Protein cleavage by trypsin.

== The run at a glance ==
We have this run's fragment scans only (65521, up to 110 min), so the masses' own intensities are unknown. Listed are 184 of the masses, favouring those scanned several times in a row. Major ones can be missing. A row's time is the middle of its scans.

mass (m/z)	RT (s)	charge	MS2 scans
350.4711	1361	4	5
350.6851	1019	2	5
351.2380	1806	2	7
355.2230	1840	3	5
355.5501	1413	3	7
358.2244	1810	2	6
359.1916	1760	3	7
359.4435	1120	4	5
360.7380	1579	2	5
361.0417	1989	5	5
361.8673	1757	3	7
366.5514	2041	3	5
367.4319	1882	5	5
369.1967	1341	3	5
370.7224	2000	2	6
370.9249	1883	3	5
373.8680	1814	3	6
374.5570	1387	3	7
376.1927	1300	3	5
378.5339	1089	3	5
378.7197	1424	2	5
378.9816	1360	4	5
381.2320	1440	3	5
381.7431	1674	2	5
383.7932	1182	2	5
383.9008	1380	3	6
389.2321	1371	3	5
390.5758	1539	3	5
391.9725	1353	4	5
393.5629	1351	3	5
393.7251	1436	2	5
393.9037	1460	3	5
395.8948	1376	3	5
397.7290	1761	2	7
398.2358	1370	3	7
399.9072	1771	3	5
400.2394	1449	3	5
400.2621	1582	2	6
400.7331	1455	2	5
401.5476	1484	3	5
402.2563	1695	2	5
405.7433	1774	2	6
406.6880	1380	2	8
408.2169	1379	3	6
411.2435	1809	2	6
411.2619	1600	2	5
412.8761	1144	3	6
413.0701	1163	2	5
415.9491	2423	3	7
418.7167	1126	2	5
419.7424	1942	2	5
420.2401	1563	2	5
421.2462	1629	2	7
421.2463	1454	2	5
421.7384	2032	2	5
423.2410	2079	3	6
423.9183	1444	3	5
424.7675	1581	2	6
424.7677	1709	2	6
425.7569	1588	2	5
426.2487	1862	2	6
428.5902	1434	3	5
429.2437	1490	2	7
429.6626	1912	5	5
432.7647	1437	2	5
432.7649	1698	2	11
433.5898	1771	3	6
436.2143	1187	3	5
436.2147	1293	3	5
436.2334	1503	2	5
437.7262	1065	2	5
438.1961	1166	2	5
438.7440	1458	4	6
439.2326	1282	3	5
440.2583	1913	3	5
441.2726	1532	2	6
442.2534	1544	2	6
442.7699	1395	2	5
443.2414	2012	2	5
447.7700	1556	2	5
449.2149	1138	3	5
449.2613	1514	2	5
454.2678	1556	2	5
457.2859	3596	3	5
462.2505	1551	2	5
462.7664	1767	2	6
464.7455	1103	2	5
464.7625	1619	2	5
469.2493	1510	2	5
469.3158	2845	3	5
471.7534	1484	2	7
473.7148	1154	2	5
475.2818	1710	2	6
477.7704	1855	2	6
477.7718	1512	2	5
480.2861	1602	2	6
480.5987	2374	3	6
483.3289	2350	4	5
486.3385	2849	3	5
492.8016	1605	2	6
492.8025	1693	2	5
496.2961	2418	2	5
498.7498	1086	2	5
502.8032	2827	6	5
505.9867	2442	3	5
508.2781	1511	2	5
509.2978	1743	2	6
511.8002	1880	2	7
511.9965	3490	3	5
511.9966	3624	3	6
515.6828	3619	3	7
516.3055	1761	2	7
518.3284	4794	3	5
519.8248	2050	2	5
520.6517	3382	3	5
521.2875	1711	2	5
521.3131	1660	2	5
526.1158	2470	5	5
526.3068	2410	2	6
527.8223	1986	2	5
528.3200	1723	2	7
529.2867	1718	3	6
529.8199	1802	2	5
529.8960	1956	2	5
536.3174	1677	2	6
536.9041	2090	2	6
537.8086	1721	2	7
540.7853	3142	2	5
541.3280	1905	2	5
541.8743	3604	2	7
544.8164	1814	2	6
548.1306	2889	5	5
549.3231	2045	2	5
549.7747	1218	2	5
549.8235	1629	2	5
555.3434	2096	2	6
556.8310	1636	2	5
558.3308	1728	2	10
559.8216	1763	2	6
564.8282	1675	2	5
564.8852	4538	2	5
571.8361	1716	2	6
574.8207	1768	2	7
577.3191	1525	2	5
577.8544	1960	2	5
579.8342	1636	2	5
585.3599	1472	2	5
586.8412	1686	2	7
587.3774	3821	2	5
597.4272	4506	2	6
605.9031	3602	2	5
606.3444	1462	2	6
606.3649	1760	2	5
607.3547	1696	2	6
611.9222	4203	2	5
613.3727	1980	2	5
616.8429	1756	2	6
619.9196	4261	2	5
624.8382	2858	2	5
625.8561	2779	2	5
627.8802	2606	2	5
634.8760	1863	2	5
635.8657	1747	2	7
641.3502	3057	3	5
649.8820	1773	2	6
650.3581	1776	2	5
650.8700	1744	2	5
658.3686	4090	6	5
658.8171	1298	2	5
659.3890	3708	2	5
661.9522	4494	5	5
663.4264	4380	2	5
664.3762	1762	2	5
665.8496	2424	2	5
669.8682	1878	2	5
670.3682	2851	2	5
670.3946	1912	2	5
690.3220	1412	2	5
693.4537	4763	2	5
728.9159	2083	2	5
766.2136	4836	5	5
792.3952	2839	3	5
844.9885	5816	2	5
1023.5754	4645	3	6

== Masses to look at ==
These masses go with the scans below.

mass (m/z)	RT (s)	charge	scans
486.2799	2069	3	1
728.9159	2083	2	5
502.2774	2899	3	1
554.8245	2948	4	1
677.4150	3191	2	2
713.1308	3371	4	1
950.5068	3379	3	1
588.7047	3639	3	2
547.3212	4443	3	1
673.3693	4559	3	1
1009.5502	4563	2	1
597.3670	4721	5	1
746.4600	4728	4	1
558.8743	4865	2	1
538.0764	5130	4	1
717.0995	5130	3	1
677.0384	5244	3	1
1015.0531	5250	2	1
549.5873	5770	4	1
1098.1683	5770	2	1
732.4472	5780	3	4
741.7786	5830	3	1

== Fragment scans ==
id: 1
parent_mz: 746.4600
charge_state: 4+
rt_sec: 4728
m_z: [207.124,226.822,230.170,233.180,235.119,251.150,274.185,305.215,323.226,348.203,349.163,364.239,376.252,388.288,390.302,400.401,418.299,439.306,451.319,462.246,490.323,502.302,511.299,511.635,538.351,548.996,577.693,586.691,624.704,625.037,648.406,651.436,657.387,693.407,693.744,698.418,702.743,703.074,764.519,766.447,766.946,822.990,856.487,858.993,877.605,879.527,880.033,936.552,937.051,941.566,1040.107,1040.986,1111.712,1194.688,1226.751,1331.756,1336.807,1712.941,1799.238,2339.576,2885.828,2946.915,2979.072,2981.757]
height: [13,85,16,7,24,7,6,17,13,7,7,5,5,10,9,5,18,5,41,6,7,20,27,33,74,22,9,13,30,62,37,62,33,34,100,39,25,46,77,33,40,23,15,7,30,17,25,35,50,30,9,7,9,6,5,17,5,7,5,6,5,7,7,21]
Sequences that fit: {"[+304.2071]-LEK[+304.2071]WQTHLINPHIILSK[+304.2071]": 0.99}
Explained peaks:
| m/z | ion |
|---|---|
| 305.215 | tag ion |
| 348.203 | internal PHI |
| 349.163 | internal NPH |
| 390.302 | a1 |
| 418.299 | b1 |
| 439.306 | y5(2+) |
| 451.319 | y1 |
| 462.246 | internal INPH |
| 490.323 | b3(2+) |
| 511.299 | b7(3+) |
| 511.635 | b7(3+) isotope |
| 538.351 | y2 |
| 548.996 | b8(3+) |
| 586.691 | b9(3+) |
| 624.704 | b10(3+) |
| 625.037 | b10(3+) isotope |
| 651.436 | y3 |
| 702.743 | b12(3+) |
| 703.074 | b12(3+) isotope |
| 764.519 | y4 |
| 766.447 | b7(2+) |
| 766.946 | b7(2+) isotope |
| 822.990 | b8(2+) |
| 877.605 | y5 |
| 879.527 | b9(2+) |
| 880.033 | b9(2+) isotope |
| 936.552 | b10(2+) |
| 937.051 | b10(2+) isotope |
| 1111.712 | y7 |

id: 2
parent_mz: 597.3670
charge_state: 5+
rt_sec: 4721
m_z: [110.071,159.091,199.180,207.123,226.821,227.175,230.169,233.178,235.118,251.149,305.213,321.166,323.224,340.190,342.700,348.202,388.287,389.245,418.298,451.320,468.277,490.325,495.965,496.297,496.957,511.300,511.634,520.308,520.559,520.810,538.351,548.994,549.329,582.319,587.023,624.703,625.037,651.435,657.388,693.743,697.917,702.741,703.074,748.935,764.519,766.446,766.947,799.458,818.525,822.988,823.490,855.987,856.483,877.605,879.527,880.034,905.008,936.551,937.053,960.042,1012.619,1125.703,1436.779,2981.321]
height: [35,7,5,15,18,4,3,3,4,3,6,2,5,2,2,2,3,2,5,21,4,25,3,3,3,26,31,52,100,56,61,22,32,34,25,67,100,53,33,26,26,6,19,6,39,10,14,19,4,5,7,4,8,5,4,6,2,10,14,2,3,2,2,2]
The same neutral mass as scan 1, in a different charge state and at about the same time. Shared peaks include scan 1's b10(2+), b10(3+), b12(3+), y1, y2, y3, y4 and y5.
Sequences that fit: {"[+304.2071]-LEK[+304.2071]WQTHLINPHIILSK[+304.2071]": 0.99}
Explained peaks:
| m/z | ion |
|---|---|
| 110.071 | Imm-H |
| 159.091 | Imm-W |
| 305.213 | tag ion |
| 348.202 | internal PHI |
| 418.298 | b1 |
| 451.320 | y1 |
| 490.325 | b3(2+) |
| 511.300 | b7(3+) |
| 511.634 | b7(3+) isotope |
| 538.351 | y2 |
| 548.994 | b8(3+) |
| 549.329 | b8(3+) isotope |
| 624.703 | b10(3+) |
| 625.037 | b10(3+) isotope |
| 651.435 | y3 |
| 697.917 | b6(2+) |
| 702.741 | b12(3+) |
| 764.519 | y4 |
| 766.446 | b7(2+) |
| 766.947 | b7(2+) isotope |
| 822.988 | b8(2+) |
| 823.490 | b8(2+) isotope |
| 877.605 | y5 |
| 879.527 | b9(2+) |
| 880.034 | b9(2+) isotope |
| 936.551 | b10(2+) |
| 937.053 | b10(2+) isotope |

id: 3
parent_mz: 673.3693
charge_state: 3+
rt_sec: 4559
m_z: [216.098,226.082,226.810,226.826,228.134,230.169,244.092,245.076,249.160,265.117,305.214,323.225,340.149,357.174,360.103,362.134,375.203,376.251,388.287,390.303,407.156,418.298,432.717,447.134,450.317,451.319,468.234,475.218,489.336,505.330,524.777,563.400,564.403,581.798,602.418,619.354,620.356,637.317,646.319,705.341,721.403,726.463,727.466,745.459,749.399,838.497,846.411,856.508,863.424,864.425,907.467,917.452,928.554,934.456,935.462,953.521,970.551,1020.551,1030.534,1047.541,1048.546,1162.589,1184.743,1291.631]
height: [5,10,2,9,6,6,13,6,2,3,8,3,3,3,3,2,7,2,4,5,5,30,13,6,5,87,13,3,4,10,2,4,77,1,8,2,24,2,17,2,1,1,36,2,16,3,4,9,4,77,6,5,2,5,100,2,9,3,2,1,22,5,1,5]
Sequences that fit: {"[+304.2071]-ISDEDALNEYLK[+304.2071]": 0.99}
Explained peaks:
| m/z | ion |
|---|---|
| 216.098 | internal NE-28 |
| 226.082 | internal NE-18 |
| 228.134 | internal LN |
| 244.092 | internal NE |
| 245.076 | internal DE |
| 305.214 | tag ion |
| 357.174 | internal LNE |
| 360.103 | internal DED |
| 390.303 | a1 |
| 407.156 | internal NEY |
| 418.298 | b1 |
| 447.134 | internal SDED |
| 451.319 | y1 |
| 505.330 | b2 |
| 564.403 | y2 |
| 620.356 | b3 |
| 721.403 | a4 |
| 727.466 | y3 |
| 749.399 | b4 |
| 838.497 | y4-18 |
| 846.411 | b5-18 |
| 856.508 | y4 |
| 864.425 | b5 |
| 907.467 | a6 |
| 917.452 | b6-18 |
| 935.462 | b6 |
| 953.521 | y5-17 |
| 970.551 | y5 |
| 1020.551 | a7 |
| 1030.534 | b7-18 |
| 1048.546 | b7 |
| 1162.589 | b8 |
| 1291.631 | b9 |

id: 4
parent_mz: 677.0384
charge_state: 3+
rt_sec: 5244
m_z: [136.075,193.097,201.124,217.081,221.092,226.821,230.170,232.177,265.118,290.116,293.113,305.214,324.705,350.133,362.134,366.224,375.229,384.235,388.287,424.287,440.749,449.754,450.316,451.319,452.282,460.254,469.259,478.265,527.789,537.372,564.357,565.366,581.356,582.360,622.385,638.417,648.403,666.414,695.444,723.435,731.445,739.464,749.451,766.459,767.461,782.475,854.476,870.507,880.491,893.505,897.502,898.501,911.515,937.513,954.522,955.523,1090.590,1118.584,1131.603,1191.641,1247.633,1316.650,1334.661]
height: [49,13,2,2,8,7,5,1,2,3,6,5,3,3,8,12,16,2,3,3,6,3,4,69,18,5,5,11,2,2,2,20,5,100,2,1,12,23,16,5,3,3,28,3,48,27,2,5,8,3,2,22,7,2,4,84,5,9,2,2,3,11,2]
Sequences that fit: {"[+304.2071]-FLTTMGYESLMK[+304.2071]": 0.99}
Explained peaks:
| m/z | ion |
|---|---|
| 136.075 | Imm-Y |
| 193.097 | internal GY-28 |
| 201.124 | internal SL |
| 217.081 | internal ES |
| 221.092 | internal GY |
| 265.118 | internal YE-28 |
| 290.116 | internal TMG |
| 293.113 | internal YE |
| 305.214 | tag ion |
| 350.133 | internal GYE |
| 424.287 | a1 |
| 451.319 | y1 |
| 452.282 | b1 |
| 537.372 | a2 |
| 565.366 | b2 |
| 582.360 | y2 |
| 638.417 | a3 |
| 648.403 | b3-18 |
| 666.414 | b3 |
| 695.444 | y3 |
| 739.464 | a4 |
| 749.451 | b4-18 |
| 767.461 | b4 |
| 782.475 | y4 |
| 870.507 | a5 |
| 880.491 | b5-18 |
| 893.505 | y5-18 |
| 898.501 | b5 |
| 911.515 | y5 |
| 937.513 | b6-18 |
| 955.523 | b6 |
| 1090.590 | a7 |
| 1118.584 | b7 |
| 1131.603 | y7 |
| 1247.633 | b8 |
| 1316.650 | b9-18 |
| 1334.661 | b9 |

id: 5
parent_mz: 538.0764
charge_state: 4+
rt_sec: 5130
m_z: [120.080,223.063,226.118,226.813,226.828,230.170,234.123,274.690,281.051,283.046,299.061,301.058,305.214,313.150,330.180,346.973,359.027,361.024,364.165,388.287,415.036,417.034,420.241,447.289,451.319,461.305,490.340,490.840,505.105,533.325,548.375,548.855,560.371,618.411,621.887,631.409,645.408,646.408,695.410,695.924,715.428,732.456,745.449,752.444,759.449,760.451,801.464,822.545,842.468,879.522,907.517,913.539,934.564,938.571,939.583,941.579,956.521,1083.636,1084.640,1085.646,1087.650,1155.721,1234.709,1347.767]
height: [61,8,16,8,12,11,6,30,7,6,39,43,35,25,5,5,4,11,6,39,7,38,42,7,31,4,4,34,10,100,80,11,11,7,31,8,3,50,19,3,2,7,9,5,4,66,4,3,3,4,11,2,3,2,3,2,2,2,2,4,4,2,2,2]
Sequences that fit: {"[+304.2071]-DLLNFFDK[+304.2071]PK[+304.2071]": 0.99}
Explained peaks:
| m/z | ion |
|---|---|
| 120.080 | Imm-F |
| 274.690 | y2(2+) |
| 305.214 | tag ion |
| 420.241 | b1 |
| 451.319 | y1 |
| 490.840 | y3(2+) |
| 533.325 | b2 |
| 548.375 | y2 |
| 618.411 | a3 |
| 621.887 | y5(2+) |
| 646.408 | b3 |
| 732.456 | a4 |
| 752.444 | y7(2+) |
| 760.451 | b4 |
| 801.464 | b8(2+) |
| 842.468 | internal FFDK[+304.2071] |
| 879.522 | a5 |
| 907.517 | b5 |

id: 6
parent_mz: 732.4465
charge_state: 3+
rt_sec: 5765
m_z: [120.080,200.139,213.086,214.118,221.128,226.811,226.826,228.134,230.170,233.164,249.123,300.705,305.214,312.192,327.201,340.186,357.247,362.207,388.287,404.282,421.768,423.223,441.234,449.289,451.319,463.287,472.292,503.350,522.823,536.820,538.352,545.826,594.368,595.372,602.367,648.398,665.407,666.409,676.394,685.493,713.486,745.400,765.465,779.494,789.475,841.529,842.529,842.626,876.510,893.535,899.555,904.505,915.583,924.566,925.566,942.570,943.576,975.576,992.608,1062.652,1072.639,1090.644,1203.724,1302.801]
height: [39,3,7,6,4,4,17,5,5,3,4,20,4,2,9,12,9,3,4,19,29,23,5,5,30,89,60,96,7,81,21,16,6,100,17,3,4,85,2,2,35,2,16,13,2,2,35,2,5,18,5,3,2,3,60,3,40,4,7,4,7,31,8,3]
Sequences that fit: {"[+304.2071]-VVPLETFIVNLAGSK[+304.2071]": 0.99}
Explained peaks:
| m/z | ion |
|---|---|
| 120.080 | Imm-F |
| 200.139 | internal NL-28 |
| 214.118 | internal VN |
| 221.128 | internal TF-28 |
| 228.134 | internal NL |
| 249.123 | internal TF |
| 305.214 | tag ion |
| 327.201 | internal IVN |
| 340.186 | internal PLE |
| 362.207 | internal TFI |
| 404.282 | b1 |
| 441.234 | internal PLET |
| 451.319 | y1 |
| 503.350 | b2 |
| 538.352 | y2 |
| 595.372 | y3 |
| 648.398 | y4-18 |
| 666.409 | y4 |
| 685.493 | a4 |
| 713.486 | b4 |
| 779.494 | y5 |
| 842.529 | b5 |
| 876.510 | y6-17 |
| 893.535 | y6 |
| 915.583 | a6 |
| 925.566 | b6-18 |
| 943.576 | b6 |
| 975.576 | y7-17 |
| 992.608 | y7 |
| 1062.652 | a7 |
| 1072.639 | b7-18 |
| 1090.644 | b7 |
| 1203.724 | b8 |
| 1302.801 | b9 |

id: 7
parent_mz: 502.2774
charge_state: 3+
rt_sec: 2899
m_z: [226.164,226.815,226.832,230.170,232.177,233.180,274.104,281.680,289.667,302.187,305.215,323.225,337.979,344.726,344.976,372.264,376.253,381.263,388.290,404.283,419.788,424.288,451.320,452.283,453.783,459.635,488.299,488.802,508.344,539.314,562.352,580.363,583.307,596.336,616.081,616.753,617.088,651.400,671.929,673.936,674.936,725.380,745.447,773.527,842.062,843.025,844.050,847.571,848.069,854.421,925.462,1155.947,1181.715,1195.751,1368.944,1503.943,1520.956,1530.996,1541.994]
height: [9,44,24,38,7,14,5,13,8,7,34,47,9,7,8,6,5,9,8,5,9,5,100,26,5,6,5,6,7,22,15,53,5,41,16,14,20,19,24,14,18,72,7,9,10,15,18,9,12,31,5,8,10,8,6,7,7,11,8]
Sequences that fit: {"[+304.2071]-FSGEEAEK[+304.2071]": 0.99}
Explained peaks:
| m/z | ion |
|---|---|
| 226.164 | y1(2+) |
| 274.104 | internal SGE |
| 281.680 | y2-18(2+) |
| 305.215 | tag ion |
| 424.288 | a1 |
| 451.320 | y1 |
| 452.283 | b1 |
| 539.314 | b2 |
| 562.352 | y2-18 |
| 580.363 | y2 |
| 596.336 | b3 |
| 651.400 | y3 |
| 725.380 | b4 |
| 854.421 | b5 |
| 925.462 | b6 |

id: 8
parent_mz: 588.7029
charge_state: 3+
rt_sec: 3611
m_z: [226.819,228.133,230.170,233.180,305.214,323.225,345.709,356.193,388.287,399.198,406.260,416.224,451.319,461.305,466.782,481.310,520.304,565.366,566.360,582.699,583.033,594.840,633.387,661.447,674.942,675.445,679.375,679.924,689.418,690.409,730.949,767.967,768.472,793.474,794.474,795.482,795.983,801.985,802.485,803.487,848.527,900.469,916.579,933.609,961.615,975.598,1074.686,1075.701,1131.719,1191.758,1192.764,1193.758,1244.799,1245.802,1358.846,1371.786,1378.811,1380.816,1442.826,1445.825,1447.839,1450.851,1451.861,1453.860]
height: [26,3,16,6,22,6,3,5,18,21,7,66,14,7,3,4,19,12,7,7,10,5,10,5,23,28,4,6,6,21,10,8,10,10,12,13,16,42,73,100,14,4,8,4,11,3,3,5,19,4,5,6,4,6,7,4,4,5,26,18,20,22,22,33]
Sequences that fit: {"[+304.2071]-TNLGLLK[+304.2071]PGSR": 0.99}
Explained peaks:
| m/z | ion |
|---|---|
| 228.133 | internal NL |
| 305.214 | tag ion |
| 399.198 | y4-17 |
| 406.260 | b1 |
| 416.224 | y4 |
| 481.310 | y6(2+) |
| 520.304 | b2 |
| 566.360 | y8(2+) |
| 582.699 | precursor-18(3+) |
| 583.033 | precursor-17(3+) |
| 633.387 | b3 |
| 674.942 | b7(2+) |
| 675.445 | b7(2+) isotope |
| 679.924 | y10(2+) |
| 690.409 | b4 |
| 803.487 | b5 |
| 848.527 | y5 |
| 916.579 | b6 |
| 961.615 | y6 |
| 1074.686 | y7 |
| 1131.719 | y8 |
| 1244.799 | y9 |
| 1245.802 | y9 isotope |
| 1358.846 | y10 |

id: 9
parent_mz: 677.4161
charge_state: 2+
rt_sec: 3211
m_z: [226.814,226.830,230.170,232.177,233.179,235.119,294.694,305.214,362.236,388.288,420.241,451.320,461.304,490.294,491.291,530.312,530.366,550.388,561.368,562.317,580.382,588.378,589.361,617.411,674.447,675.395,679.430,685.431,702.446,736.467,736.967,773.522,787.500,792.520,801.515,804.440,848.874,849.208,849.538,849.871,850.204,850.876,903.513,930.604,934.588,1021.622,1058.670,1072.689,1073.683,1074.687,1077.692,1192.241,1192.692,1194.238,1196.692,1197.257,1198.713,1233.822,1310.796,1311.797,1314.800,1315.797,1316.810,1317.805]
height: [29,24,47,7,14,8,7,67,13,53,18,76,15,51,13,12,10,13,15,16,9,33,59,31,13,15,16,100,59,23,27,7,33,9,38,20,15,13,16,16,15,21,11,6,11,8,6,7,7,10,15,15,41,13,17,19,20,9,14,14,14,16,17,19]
Sequences that fit: {"[+304.2071]-DAAIEVK[+304.2071]": 0.90}
Explained peaks:
| m/z | ion |
|---|---|
| 305.214 | tag ion |
| 420.241 | b1 |
| 451.320 | y1 |
| 550.388 | y2 |
| 562.317 | b3 |
| 675.395 | b4 |
| 679.430 | y3 |
| 792.520 | y4 |
| 804.440 | b5 |
| 903.513 | b6 |
| 934.588 | y6 |

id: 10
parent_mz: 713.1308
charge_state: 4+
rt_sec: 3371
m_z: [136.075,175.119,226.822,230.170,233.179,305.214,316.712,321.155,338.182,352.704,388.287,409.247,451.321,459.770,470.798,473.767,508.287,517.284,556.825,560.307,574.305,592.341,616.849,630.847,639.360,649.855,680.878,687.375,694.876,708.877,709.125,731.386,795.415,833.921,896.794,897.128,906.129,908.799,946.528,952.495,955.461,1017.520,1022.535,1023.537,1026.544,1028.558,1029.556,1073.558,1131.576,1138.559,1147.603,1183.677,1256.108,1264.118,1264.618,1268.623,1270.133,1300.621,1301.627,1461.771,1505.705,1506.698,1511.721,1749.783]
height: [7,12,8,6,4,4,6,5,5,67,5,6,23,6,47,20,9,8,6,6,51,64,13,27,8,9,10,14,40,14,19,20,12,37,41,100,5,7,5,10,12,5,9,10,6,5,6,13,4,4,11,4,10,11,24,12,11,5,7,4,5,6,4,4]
Sequences that fit: {"[+304.2071]-RQDIESNLQYDAGDK[+304.2071]GIYR": 0.99}
Explained peaks:
| m/z | ion |
|---|---|
| 136.075 | Imm-Y |
| 175.119 | y1 |
| 305.214 | tag ion |
| 321.155 | y2-17 |
| 338.182 | y2 |
| 352.704 | b3(2+) |
| 409.247 | b4(2+) |
| 470.798 | y5(2+) |
| 473.767 | b5(2+) |
| 508.287 | y4 |
| 517.284 | b6(2+) |
| 556.825 | y7(2+) |
| 574.305 | b7(2+) |
| 592.341 | y8(2+) |
| 630.847 | b8(2+) |
| 649.855 | y9(2+) |
| 687.375 | b3-17 |
| 694.876 | b9(2+) |
| 708.877 | precursor-17(4+) |
| 709.125 | precursor-17(4+) isotope |
| 731.386 | y10(2+) |
| 795.415 | y11(2+) |
| 833.921 | b11(2+) |
| 946.528 | b5 |
| 952.495 | y14(2+) |
| 955.461 | b14(2+) |
| 1073.558 | y16(2+) |
| 1147.603 | b7 |
| 1183.677 | y8 |
| 1461.771 | y10 |

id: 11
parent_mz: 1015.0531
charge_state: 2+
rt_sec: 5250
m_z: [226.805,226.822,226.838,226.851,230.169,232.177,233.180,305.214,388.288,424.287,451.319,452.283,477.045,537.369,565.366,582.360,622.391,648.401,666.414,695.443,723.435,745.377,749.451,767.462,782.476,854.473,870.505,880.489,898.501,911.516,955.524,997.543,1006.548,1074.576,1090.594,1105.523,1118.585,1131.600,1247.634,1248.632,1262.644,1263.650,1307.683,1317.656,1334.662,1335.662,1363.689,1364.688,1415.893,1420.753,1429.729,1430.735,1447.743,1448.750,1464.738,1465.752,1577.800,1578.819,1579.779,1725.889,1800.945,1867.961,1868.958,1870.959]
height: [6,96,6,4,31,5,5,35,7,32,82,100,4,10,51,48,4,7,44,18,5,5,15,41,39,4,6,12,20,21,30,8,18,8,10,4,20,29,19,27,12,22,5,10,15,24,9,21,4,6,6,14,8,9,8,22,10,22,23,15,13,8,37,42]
The same neutral mass as scan 4, in a different charge state and at about the same time. Shared peaks include scan 4's b8, b9, y1, y2, y3, y4, y5 and y7.
Sequences that fit: {"[+304.2071]-FLTTMGYESLMK[+304.2071]": 0.99}
Explained peaks:
| m/z | ion |
|---|---|
| 305.214 | tag ion |
| 424.287 | a1 |
| 451.319 | y1 |
| 452.283 | b1 |
| 537.369 | a2 |
| 565.366 | b2 |
| 582.360 | y2 |
| 648.401 | b3-18 |
| 666.414 | b3 |
| 695.443 | y3 |
| 749.451 | b4-18 |
| 767.462 | b4 |
| 782.476 | y4 |
| 870.505 | a5 |
| 880.489 | b5-18 |
| 898.501 | b5 |
| 911.516 | y5 |
| 955.524 | b6 |
| 1006.548 | precursor-17(2+) |
| 1074.576 | y6 |
| 1090.594 | a7 |
| 1118.585 | b7 |
| 1131.600 | y7 |
| 1247.634 | b8 |
| 1248.632 | b8 isotope |
| 1262.644 | y8 |
| 1334.662 | b9 |
| 1335.662 | b9 isotope |
| 1363.689 | y9 |
| 1429.729 | b10-18 |
| 1447.743 | b10 |
| 1448.750 | b10 isotope |
| 1464.738 | y10 |

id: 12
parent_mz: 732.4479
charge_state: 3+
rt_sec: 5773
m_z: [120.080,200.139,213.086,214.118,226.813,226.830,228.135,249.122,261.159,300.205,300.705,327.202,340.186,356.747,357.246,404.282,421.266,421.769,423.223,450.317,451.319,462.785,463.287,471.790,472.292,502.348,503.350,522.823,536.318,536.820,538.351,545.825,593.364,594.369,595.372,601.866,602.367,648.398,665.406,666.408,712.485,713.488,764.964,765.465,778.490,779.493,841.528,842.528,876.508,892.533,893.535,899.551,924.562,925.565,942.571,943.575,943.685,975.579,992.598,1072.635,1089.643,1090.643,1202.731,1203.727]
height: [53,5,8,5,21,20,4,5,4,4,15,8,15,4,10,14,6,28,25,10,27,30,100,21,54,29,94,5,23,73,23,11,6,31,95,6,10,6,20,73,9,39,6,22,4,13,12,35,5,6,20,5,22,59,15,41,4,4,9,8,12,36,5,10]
Same precursor as scan 6 and at about the same time. Shared peaks include that scan's b8, y1, y2, y3, y4, y5, y6 and y7.
Sequences that fit: {"[+304.2071]-VVPLETFIVNLAGSK[+304.2071]": 0.99}
Explained peaks:
| m/z | ion |
|---|---|
| 120.080 | Imm-F |
| 200.139 | internal NL-28 |
| 214.118 | internal VN |
| 228.135 | internal NL |
| 249.122 | internal TF |
| 261.159 | internal FI |
| 327.202 | internal IVN |
| 340.186 | internal PLE |
| 404.282 | b1 |
| 451.319 | y1 |
| 503.350 | b2 |
| 538.351 | y2 |
| 595.372 | y3 |
| 648.398 | y4-18 |
| 666.408 | y4 |
| 713.488 | b4 |
| 779.493 | y5 |
| 842.528 | b5 |
| 876.508 | y6-17 |
| 893.535 | y6 |
| 925.565 | b6-18 |
| 943.575 | b6 |
| 975.579 | y7-17 |
| 992.598 | y7 |
| 1072.635 | b7-18 |
| 1090.643 | b7 |
| 1203.727 | b8 |

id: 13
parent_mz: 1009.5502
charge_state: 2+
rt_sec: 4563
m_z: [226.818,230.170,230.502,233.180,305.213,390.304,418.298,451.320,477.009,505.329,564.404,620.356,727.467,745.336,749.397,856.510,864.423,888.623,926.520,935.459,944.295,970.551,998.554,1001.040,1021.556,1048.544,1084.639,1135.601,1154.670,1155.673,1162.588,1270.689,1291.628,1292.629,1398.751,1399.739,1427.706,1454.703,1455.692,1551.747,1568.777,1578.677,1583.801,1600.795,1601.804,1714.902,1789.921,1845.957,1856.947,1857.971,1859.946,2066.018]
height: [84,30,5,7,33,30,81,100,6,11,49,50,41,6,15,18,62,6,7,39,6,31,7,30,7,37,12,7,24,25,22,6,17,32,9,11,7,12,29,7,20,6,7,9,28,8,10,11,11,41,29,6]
The same neutral mass as scan 3, at another charge and at about the same time. Shared peaks include that scan's b7, b8, b9, y1, y2, y3, y4 and y5.
Sequences that fit: {"[+304.2071]-ISDEDALNEYLK[+304.2071]": 0.99}
Explained peaks:
| m/z | ion |
|---|---|
| 305.213 | tag ion |
| 390.304 | a1 |
| 418.298 | b1 |
| 451.320 | y1 |
| 505.329 | b2 |
| 564.404 | y2 |
| 620.356 | b3 |
| 727.467 | y3 |
| 749.397 | b4 |
| 856.510 | y4 |
| 864.423 | b5 |
| 935.459 | b6 |
| 970.551 | y5 |
| 1001.040 | precursor-17(2+) |
| 1048.544 | b7 |
| 1154.670 | y7 |
| 1155.673 | y7 isotope |
| 1162.588 | b8 |
| 1291.628 | b9 |
| 1398.751 | y9 |
| 1454.703 | b10 |
| 1600.795 | y11 |

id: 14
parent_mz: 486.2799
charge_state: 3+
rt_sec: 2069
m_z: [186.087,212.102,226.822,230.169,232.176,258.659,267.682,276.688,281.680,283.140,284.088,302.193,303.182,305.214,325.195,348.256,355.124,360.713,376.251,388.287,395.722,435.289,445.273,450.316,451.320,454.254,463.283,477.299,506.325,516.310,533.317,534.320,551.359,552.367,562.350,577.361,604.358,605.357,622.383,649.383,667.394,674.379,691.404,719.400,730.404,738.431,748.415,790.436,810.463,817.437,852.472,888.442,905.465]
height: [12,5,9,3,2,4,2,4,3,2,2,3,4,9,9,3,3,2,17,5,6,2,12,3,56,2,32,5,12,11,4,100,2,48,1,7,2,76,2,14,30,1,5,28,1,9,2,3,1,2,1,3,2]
Sequences that fit: {"[+304.2071]-ASAANADTK[+304.2071]": 0.99}
Explained peaks:
| m/z | ion |
|---|---|
| 186.087 | internal AN |
| 267.682 | y2-18(2+) |
| 276.688 | y2(2+) |
| 305.214 | tag ion |
| 325.195 | y3-18(2+) |
| 348.256 | a1 |
| 360.713 | y4-18(2+) |
| 376.251 | b1 |
| 435.289 | a2 |
| 445.273 | b2-18 |
| 451.320 | y1 |
| 463.283 | b2 |
| 506.325 | a3 |
| 516.310 | b3-18 |
| 534.320 | b3 |
| 552.367 | y2 |
| 577.361 | a4 |
| 605.357 | b4 |
| 649.383 | y3-18 |
| 667.394 | y3 |
| 691.404 | a5 |
| 719.400 | b5 |
| 738.431 | y4 |
| 790.436 | b6 |
| 852.472 | y5 |
| 888.442 | b7-17 |
| 905.465 | b7 |

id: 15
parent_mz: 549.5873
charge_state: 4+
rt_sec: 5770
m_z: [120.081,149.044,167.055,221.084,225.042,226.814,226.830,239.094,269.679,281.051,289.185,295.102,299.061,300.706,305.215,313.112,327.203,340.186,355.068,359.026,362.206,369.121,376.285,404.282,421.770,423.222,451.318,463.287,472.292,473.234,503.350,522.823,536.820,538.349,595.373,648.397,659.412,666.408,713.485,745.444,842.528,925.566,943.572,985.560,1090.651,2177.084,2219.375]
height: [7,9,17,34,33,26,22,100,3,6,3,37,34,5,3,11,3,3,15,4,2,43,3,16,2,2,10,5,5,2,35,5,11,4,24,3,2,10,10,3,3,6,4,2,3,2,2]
The same neutral mass as scan 12, in a different charge state and at about the same time. Recurring here: that scan's b4, b5, b6, b7, y1, y2, y3 and y4.
Sequences that fit: {"[+304.2071]-VVPLETFIVNLAGSK[+304.2071]": 0.99}
Explained peaks:
| m/z | ion |
|---|---|
| 120.081 | Imm-F |
| 269.679 | y2(2+) |
| 289.185 | y3-18(2+) |
| 305.215 | tag ion |
| 327.203 | internal IVN |
| 340.186 | internal PLE |
| 362.206 | internal TFI |
| 376.285 | a1 |
| 404.282 | b1 |
| 451.318 | y1 |
| 503.350 | b2 |
| 538.349 | y2 |
| 595.373 | y3 |
| 648.397 | y4-18 |
| 666.408 | y4 |
| 713.485 | b4 |
| 842.528 | b5 |
| 925.566 | b6-18 |
| 943.572 | b6 |
| 1090.651 | b7 |

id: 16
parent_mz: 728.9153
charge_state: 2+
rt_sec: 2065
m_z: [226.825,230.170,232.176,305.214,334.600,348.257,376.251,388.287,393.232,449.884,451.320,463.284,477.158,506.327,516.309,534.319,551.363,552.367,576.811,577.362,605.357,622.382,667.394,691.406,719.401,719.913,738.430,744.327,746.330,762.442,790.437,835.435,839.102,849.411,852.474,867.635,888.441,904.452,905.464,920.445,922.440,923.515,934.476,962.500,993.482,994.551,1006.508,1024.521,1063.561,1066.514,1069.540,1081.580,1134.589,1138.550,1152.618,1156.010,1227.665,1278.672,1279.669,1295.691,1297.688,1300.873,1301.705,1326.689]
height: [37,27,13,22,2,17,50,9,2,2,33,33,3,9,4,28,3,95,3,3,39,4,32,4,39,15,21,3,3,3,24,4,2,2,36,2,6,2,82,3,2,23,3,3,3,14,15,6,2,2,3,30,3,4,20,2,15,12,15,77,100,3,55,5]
The same neutral mass as scan 14, in a different charge state and at about the same time. Recurring here: that scan's b5, b6, b7, y1, y2, y3, y4 and y5.
Sequences that fit: {"[+304.2071]-ASAANADTK[+304.2071]": 0.99}
Explained peaks:
| m/z | ion |
|---|---|
| 305.214 | tag ion |
| 348.257 | a1 |
| 376.251 | b1 |
| 451.320 | y1 |
| 463.284 | b2 |
| 506.327 | a3 |
| 516.309 | b3-18 |
| 534.319 | b3 |
| 552.367 | y2 |
| 577.362 | a4 |
| 605.357 | b4 |
| 667.394 | y3 |
| 691.406 | a5 |
| 719.401 | b5 |
| 719.913 | precursor-18(2+) |
| 738.430 | y4 |
| 762.442 | a6 |
| 790.437 | b6 |
| 852.474 | y5 |
| 888.441 | b7-17 |
| 905.464 | b7 |
| 923.515 | y6 |
| 994.551 | y7 |
| 1006.508 | b8 |
| 1063.561 | y8-18 |
| 1081.580 | y8 |

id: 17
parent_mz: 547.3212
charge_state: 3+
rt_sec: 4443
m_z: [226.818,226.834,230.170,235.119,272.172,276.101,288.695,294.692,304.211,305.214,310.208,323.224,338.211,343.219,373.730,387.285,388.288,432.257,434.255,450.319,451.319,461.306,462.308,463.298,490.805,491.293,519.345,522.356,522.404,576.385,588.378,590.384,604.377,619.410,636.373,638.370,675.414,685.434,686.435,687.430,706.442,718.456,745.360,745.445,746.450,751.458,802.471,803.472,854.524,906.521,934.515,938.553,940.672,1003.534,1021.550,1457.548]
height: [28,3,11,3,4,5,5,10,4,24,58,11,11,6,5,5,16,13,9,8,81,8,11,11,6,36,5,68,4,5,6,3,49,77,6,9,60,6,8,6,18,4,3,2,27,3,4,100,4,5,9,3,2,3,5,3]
Sequences that fit: {"[+304.2071]-WLAAGMSPAK[+304.2071]": 0.99}
Explained peaks:
| m/z | ion |
|---|---|
| 276.101 | internal GMS |
| 305.214 | tag ion |
| 310.208 | y3(2+) |
| 451.319 | y1 |
| 463.298 | a1 |
| 491.293 | b1 |
| 522.356 | y2 |
| 576.385 | a2 |
| 604.377 | b2 |
| 619.410 | y3 |
| 675.414 | b3 |
| 706.442 | y4 |
| 718.456 | a4 |
| 746.450 | b4 |
| 803.472 | b5 |
| 906.521 | a6 |
| 934.515 | b6 |
| 1003.534 | b7-18 |
| 1021.550 | b7 |

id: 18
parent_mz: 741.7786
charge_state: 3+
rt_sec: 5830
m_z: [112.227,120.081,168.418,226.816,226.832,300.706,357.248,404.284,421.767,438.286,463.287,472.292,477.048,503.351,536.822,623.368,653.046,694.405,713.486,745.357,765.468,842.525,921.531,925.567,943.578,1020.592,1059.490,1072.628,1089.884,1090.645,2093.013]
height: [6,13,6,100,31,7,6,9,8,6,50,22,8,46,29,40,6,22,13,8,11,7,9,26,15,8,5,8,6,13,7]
Relative to scan 12, this peptide measures about 27.99 Da heavier. Recurring here: that scan's b1, b2, b4, b5, b6 and b7. Shifted by that mass: that scan's y3 to 623.368, y4 to 694.405, y6 to 921.531, y7 to 1020.592.
Sequences that fit: {"[+304.2071]-VVPLETFIVNLAGS[+27.9949]K[+304.2071]": 0.90}
Explained peaks:
| m/z | ion |
|---|---|
| 120.081 | Imm-F |
| 404.284 | b1 |
| 503.351 | b2 |
| 623.368 | y3 |
| 694.405 | y4 |
| 713.486 | b4 |
| 842.525 | b5 |
| 921.531 | y6 |
| 925.567 | b6-18 |
| 943.578 | b6 |
| 1020.592 | y7 |
| 1072.628 | b7-18 |
| 1090.645 | b7 |

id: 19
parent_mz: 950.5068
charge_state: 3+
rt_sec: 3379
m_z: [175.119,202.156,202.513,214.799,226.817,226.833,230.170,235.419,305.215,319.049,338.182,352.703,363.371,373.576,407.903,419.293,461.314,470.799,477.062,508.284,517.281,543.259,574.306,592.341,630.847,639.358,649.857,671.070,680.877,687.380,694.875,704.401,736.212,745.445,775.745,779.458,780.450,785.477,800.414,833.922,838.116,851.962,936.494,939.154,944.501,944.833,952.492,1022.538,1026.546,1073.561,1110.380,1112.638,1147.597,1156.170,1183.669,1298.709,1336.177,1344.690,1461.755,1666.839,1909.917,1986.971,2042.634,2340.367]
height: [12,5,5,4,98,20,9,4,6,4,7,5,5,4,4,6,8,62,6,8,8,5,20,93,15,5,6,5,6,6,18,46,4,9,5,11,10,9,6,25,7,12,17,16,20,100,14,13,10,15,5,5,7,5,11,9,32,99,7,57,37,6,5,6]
The same neutral mass as scan 10, at another charge and at about the same time. Recurring here: scan 10's y4, y5(2+), y8, y8(2+), y9(2+), y10, y14(2+) and y16(2+).
Sequences that fit: {"[+304.2071]-RQDIESNLQYDAGDK[+304.2071]GIYR": 0.99}
Explained peaks:
| m/z | ion |
|---|---|
| 175.119 | y1 |
| 305.215 | tag ion |
| 338.182 | y2 |
| 352.703 | b3(2+) |
| 461.314 | b1 |
| 470.799 | y5(2+) |
| 508.284 | y4 |
| 517.281 | b6(2+) |
| 574.306 | b7(2+) |
| 592.341 | y8(2+) |
| 630.847 | b8(2+) |
| 649.857 | y9(2+) |
| 687.380 | b3-17 |
| 694.875 | b9(2+) |
| 704.401 | b3 |
| 833.922 | b11(2+) |
| 851.962 | y12(2+) |
| 944.501 | precursor-18(3+) |
| 944.833 | precursor-17(3+) |
| 952.492 | y14(2+) |
| 1073.561 | y16(2+) |
| 1112.638 | y7 |
| 1147.597 | b7 |
| 1183.669 | y8 |
| 1298.709 | y9 |
| 1461.755 | y10 |
| 1666.839 | b11 |
| 1909.917 | b14 |

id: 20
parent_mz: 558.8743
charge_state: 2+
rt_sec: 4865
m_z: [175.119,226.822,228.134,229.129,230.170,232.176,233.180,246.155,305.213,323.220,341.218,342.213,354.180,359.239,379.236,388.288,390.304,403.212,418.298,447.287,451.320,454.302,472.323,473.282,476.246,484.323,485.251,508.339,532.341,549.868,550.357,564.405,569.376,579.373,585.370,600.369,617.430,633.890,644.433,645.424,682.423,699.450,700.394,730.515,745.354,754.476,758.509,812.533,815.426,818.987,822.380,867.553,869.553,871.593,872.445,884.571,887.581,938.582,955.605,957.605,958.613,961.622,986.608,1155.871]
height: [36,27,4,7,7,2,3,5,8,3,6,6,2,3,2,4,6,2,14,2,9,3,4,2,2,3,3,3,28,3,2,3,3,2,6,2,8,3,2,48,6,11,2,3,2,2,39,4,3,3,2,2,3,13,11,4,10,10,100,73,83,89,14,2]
Sequences that fit: {"[+304.2071]-LNLLLAR": 0.99}
Explained peaks:
| m/z | ion |
|---|---|
| 175.119 | y1 |
| 229.129 | y2-17 |
| 246.155 | y2 |
| 305.213 | tag ion |
| 341.218 | internal NLL |
| 342.213 | y3-17 |
| 359.239 | y3 |
| 390.304 | a1 |
| 418.298 | b1 |
| 454.302 | internal NLLL |
| 472.323 | y4 |
| 532.341 | b2 |
| 549.868 | precursor-18(2+) |
| 550.357 | precursor-17(2+) |
| 617.430 | a3 |
| 645.424 | b3 |
| 682.423 | y6-17 |
| 699.450 | y6 |
| 730.515 | a4 |
| 758.509 | b4 |
| 871.593 | b5 |

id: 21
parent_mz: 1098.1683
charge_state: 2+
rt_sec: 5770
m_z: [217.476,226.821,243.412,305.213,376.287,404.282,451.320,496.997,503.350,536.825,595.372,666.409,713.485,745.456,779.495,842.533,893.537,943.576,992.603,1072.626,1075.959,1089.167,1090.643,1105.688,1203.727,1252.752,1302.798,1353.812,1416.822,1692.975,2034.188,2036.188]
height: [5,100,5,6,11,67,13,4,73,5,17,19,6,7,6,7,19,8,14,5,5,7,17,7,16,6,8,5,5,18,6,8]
Same neutral mass as scan 12, at another charge and at about the same time. Shared peaks include scan 12's b7, b8, y1, y3, y4, y5, y6 and y7.
Sequences that fit: {"[+304.2071]-VVPLETFIVNLAGSK[+304.2071]": 0.99}
Explained peaks:
| m/z | ion |
|---|---|
| 305.213 | tag ion |
| 376.287 | a1 |
| 404.282 | b1 |
| 451.320 | y1 |
| 503.350 | b2 |
| 595.372 | y3 |
| 666.409 | y4 |
| 713.485 | b4 |
| 779.495 | y5 |
| 842.533 | b5 |
| 893.537 | y6 |
| 943.576 | b6 |
| 992.603 | y7 |
| 1072.626 | b7-18 |
| 1089.167 | precursor-18(2+) |
| 1090.643 | b7 |
| 1105.688 | y8 |
| 1203.727 | b8 |
| 1252.752 | y9 |
| 1302.798 | b9 |
| 1353.812 | y10 |
| 1692.975 | y13 |

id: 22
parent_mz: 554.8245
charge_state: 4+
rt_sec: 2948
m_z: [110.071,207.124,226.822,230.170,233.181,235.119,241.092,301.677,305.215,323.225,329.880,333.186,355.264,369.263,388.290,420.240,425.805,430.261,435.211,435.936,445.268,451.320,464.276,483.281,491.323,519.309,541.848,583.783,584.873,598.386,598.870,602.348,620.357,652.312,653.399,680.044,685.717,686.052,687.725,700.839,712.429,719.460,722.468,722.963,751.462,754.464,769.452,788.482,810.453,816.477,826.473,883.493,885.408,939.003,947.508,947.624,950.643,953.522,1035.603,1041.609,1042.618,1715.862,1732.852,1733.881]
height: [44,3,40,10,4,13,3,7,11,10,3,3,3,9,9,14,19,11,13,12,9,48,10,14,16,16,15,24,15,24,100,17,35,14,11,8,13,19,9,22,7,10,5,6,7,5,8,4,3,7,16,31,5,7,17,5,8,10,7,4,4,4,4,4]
Sequences that fit: {"[+304.2071]-K[+304.2071]LMTNHGGGNFK[+304.2071]": 0.99}
Explained peaks:
| m/z | ion |
|---|---|
| 110.071 | Imm-H |
| 305.215 | tag ion |
| 369.263 | b1(2+) |
| 425.805 | b2(2+) |
| 445.268 | b6(3+) |
| 451.320 | y1 |
| 464.276 | b7(3+) |
| 483.281 | b8(3+) |
| 491.323 | b3(2+) |
| 541.848 | b4(2+) |
| 598.386 | y2 |
| 598.870 | b5(2+) |
| 712.429 | y3 |
| 769.452 | y4 |
| 826.473 | y5 |
| 883.493 | y6 |

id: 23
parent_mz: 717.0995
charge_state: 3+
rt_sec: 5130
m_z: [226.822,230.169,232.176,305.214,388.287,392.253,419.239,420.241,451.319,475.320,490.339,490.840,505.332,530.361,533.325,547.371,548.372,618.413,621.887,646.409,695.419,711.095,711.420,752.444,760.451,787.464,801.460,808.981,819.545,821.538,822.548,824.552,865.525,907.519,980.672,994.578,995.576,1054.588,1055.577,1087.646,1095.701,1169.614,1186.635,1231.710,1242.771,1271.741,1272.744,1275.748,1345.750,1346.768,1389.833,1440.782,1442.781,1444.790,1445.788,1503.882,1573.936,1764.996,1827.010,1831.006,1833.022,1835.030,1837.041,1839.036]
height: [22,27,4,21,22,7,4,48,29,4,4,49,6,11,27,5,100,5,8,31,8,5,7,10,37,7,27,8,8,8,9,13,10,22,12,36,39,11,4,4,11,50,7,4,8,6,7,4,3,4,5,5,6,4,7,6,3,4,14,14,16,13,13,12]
The same neutral mass as scan 5, at another charge and at about the same time. Recurring here: scan 5's b4, b5, b8(2+), y1, y2, y3(2+), y5(2+) and y7(2+).
Sequences that fit: {"[+304.2071]-DLLNFFDK[+304.2071]PK[+304.2071]": 0.99}
Explained peaks:
| m/z | ion |
|---|---|
| 305.214 | tag ion |
| 420.241 | b1 |
| 451.319 | y1 |
| 490.840 | y3(2+) |
| 505.332 | a2 |
| 530.361 | y2-18 |
| 533.325 | b2 |
| 548.372 | y2 |
| 618.413 | a3 |
| 621.887 | y5(2+) |
| 646.409 | b3 |
| 695.419 | y6(2+) |
| 711.095 | precursor-18(3+) |
| 711.420 | precursor-17(3+) |
| 752.444 | y7(2+) |
| 760.451 | b4 |
| 801.460 | b8(2+) |
| 808.981 | y8(2+) |
| 865.525 | y9(2+) |
| 907.519 | b5 |
| 980.672 | y3 |
| 1054.588 | b6 |
| 1095.701 | y4 |
| 1169.614 | b7 |
| 1242.771 | y5 |
| 1389.833 | y6 |
| 1503.882 | y7 |

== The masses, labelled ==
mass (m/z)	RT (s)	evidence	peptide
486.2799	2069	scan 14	[+304.2071]-ASAANADTK[+304.2071]
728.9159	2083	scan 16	[+304.2071]-ASAANADTK[+304.2071]
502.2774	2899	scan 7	[+304.2071]-FSGEEAEK[+304.2071]
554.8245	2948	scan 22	[+304.2071]-K[+304.2071]LMTNHGGGNFK[+304.2071]
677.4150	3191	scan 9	[+304.2071]-DAAIEVK[+304.2071]
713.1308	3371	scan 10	[+304.2071]-RQDIESNLQYDAGDK[+304.2071]GIYR
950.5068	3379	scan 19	[+304.2071]-RQDIESNLQYDAGDK[+304.2071]GIYR
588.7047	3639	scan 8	[+304.2071]-TNLGLLK[+304.2071]PGSR
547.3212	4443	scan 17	[+304.2071]-WLAAGMSPAK[+304.2071]
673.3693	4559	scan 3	[+304.2071]-ISDEDALNEYLK[+304.2071]
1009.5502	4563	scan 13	[+304.2071]-ISDEDALNEYLK[+304.2071]
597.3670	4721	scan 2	[+304.2071]-LEK[+304.2071]WQTHLINPHIILSK[+304.2071]
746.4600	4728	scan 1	[+304.2071]-LEK[+304.2071]WQTHLINPHIILSK[+304.2071]
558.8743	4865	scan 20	[+304.2071]-LNLLLAR
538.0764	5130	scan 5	[+304.2071]-DLLNFFDK[+304.2071]PK[+304.2071]
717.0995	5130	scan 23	[+304.2071]-DLLNFFDK[+304.2071]PK[+304.2071]
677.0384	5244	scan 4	[+304.2071]-FLTTMGYESLMK[+304.2071]
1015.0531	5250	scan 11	[+304.2071]-FLTTMGYESLMK[+304.2071]
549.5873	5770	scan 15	[+304.2071]-VVPLETFIVNLAGSK[+304.2071]
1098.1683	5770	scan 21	[+304.2071]-VVPLETFIVNLAGSK[+304.2071]
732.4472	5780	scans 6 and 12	[+304.2071]-VVPLETFIVNLAGSK[+304.2071]
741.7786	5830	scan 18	[+304.2071]-VVPLETFIVNLAGS[+27.9949]K[+304.2071]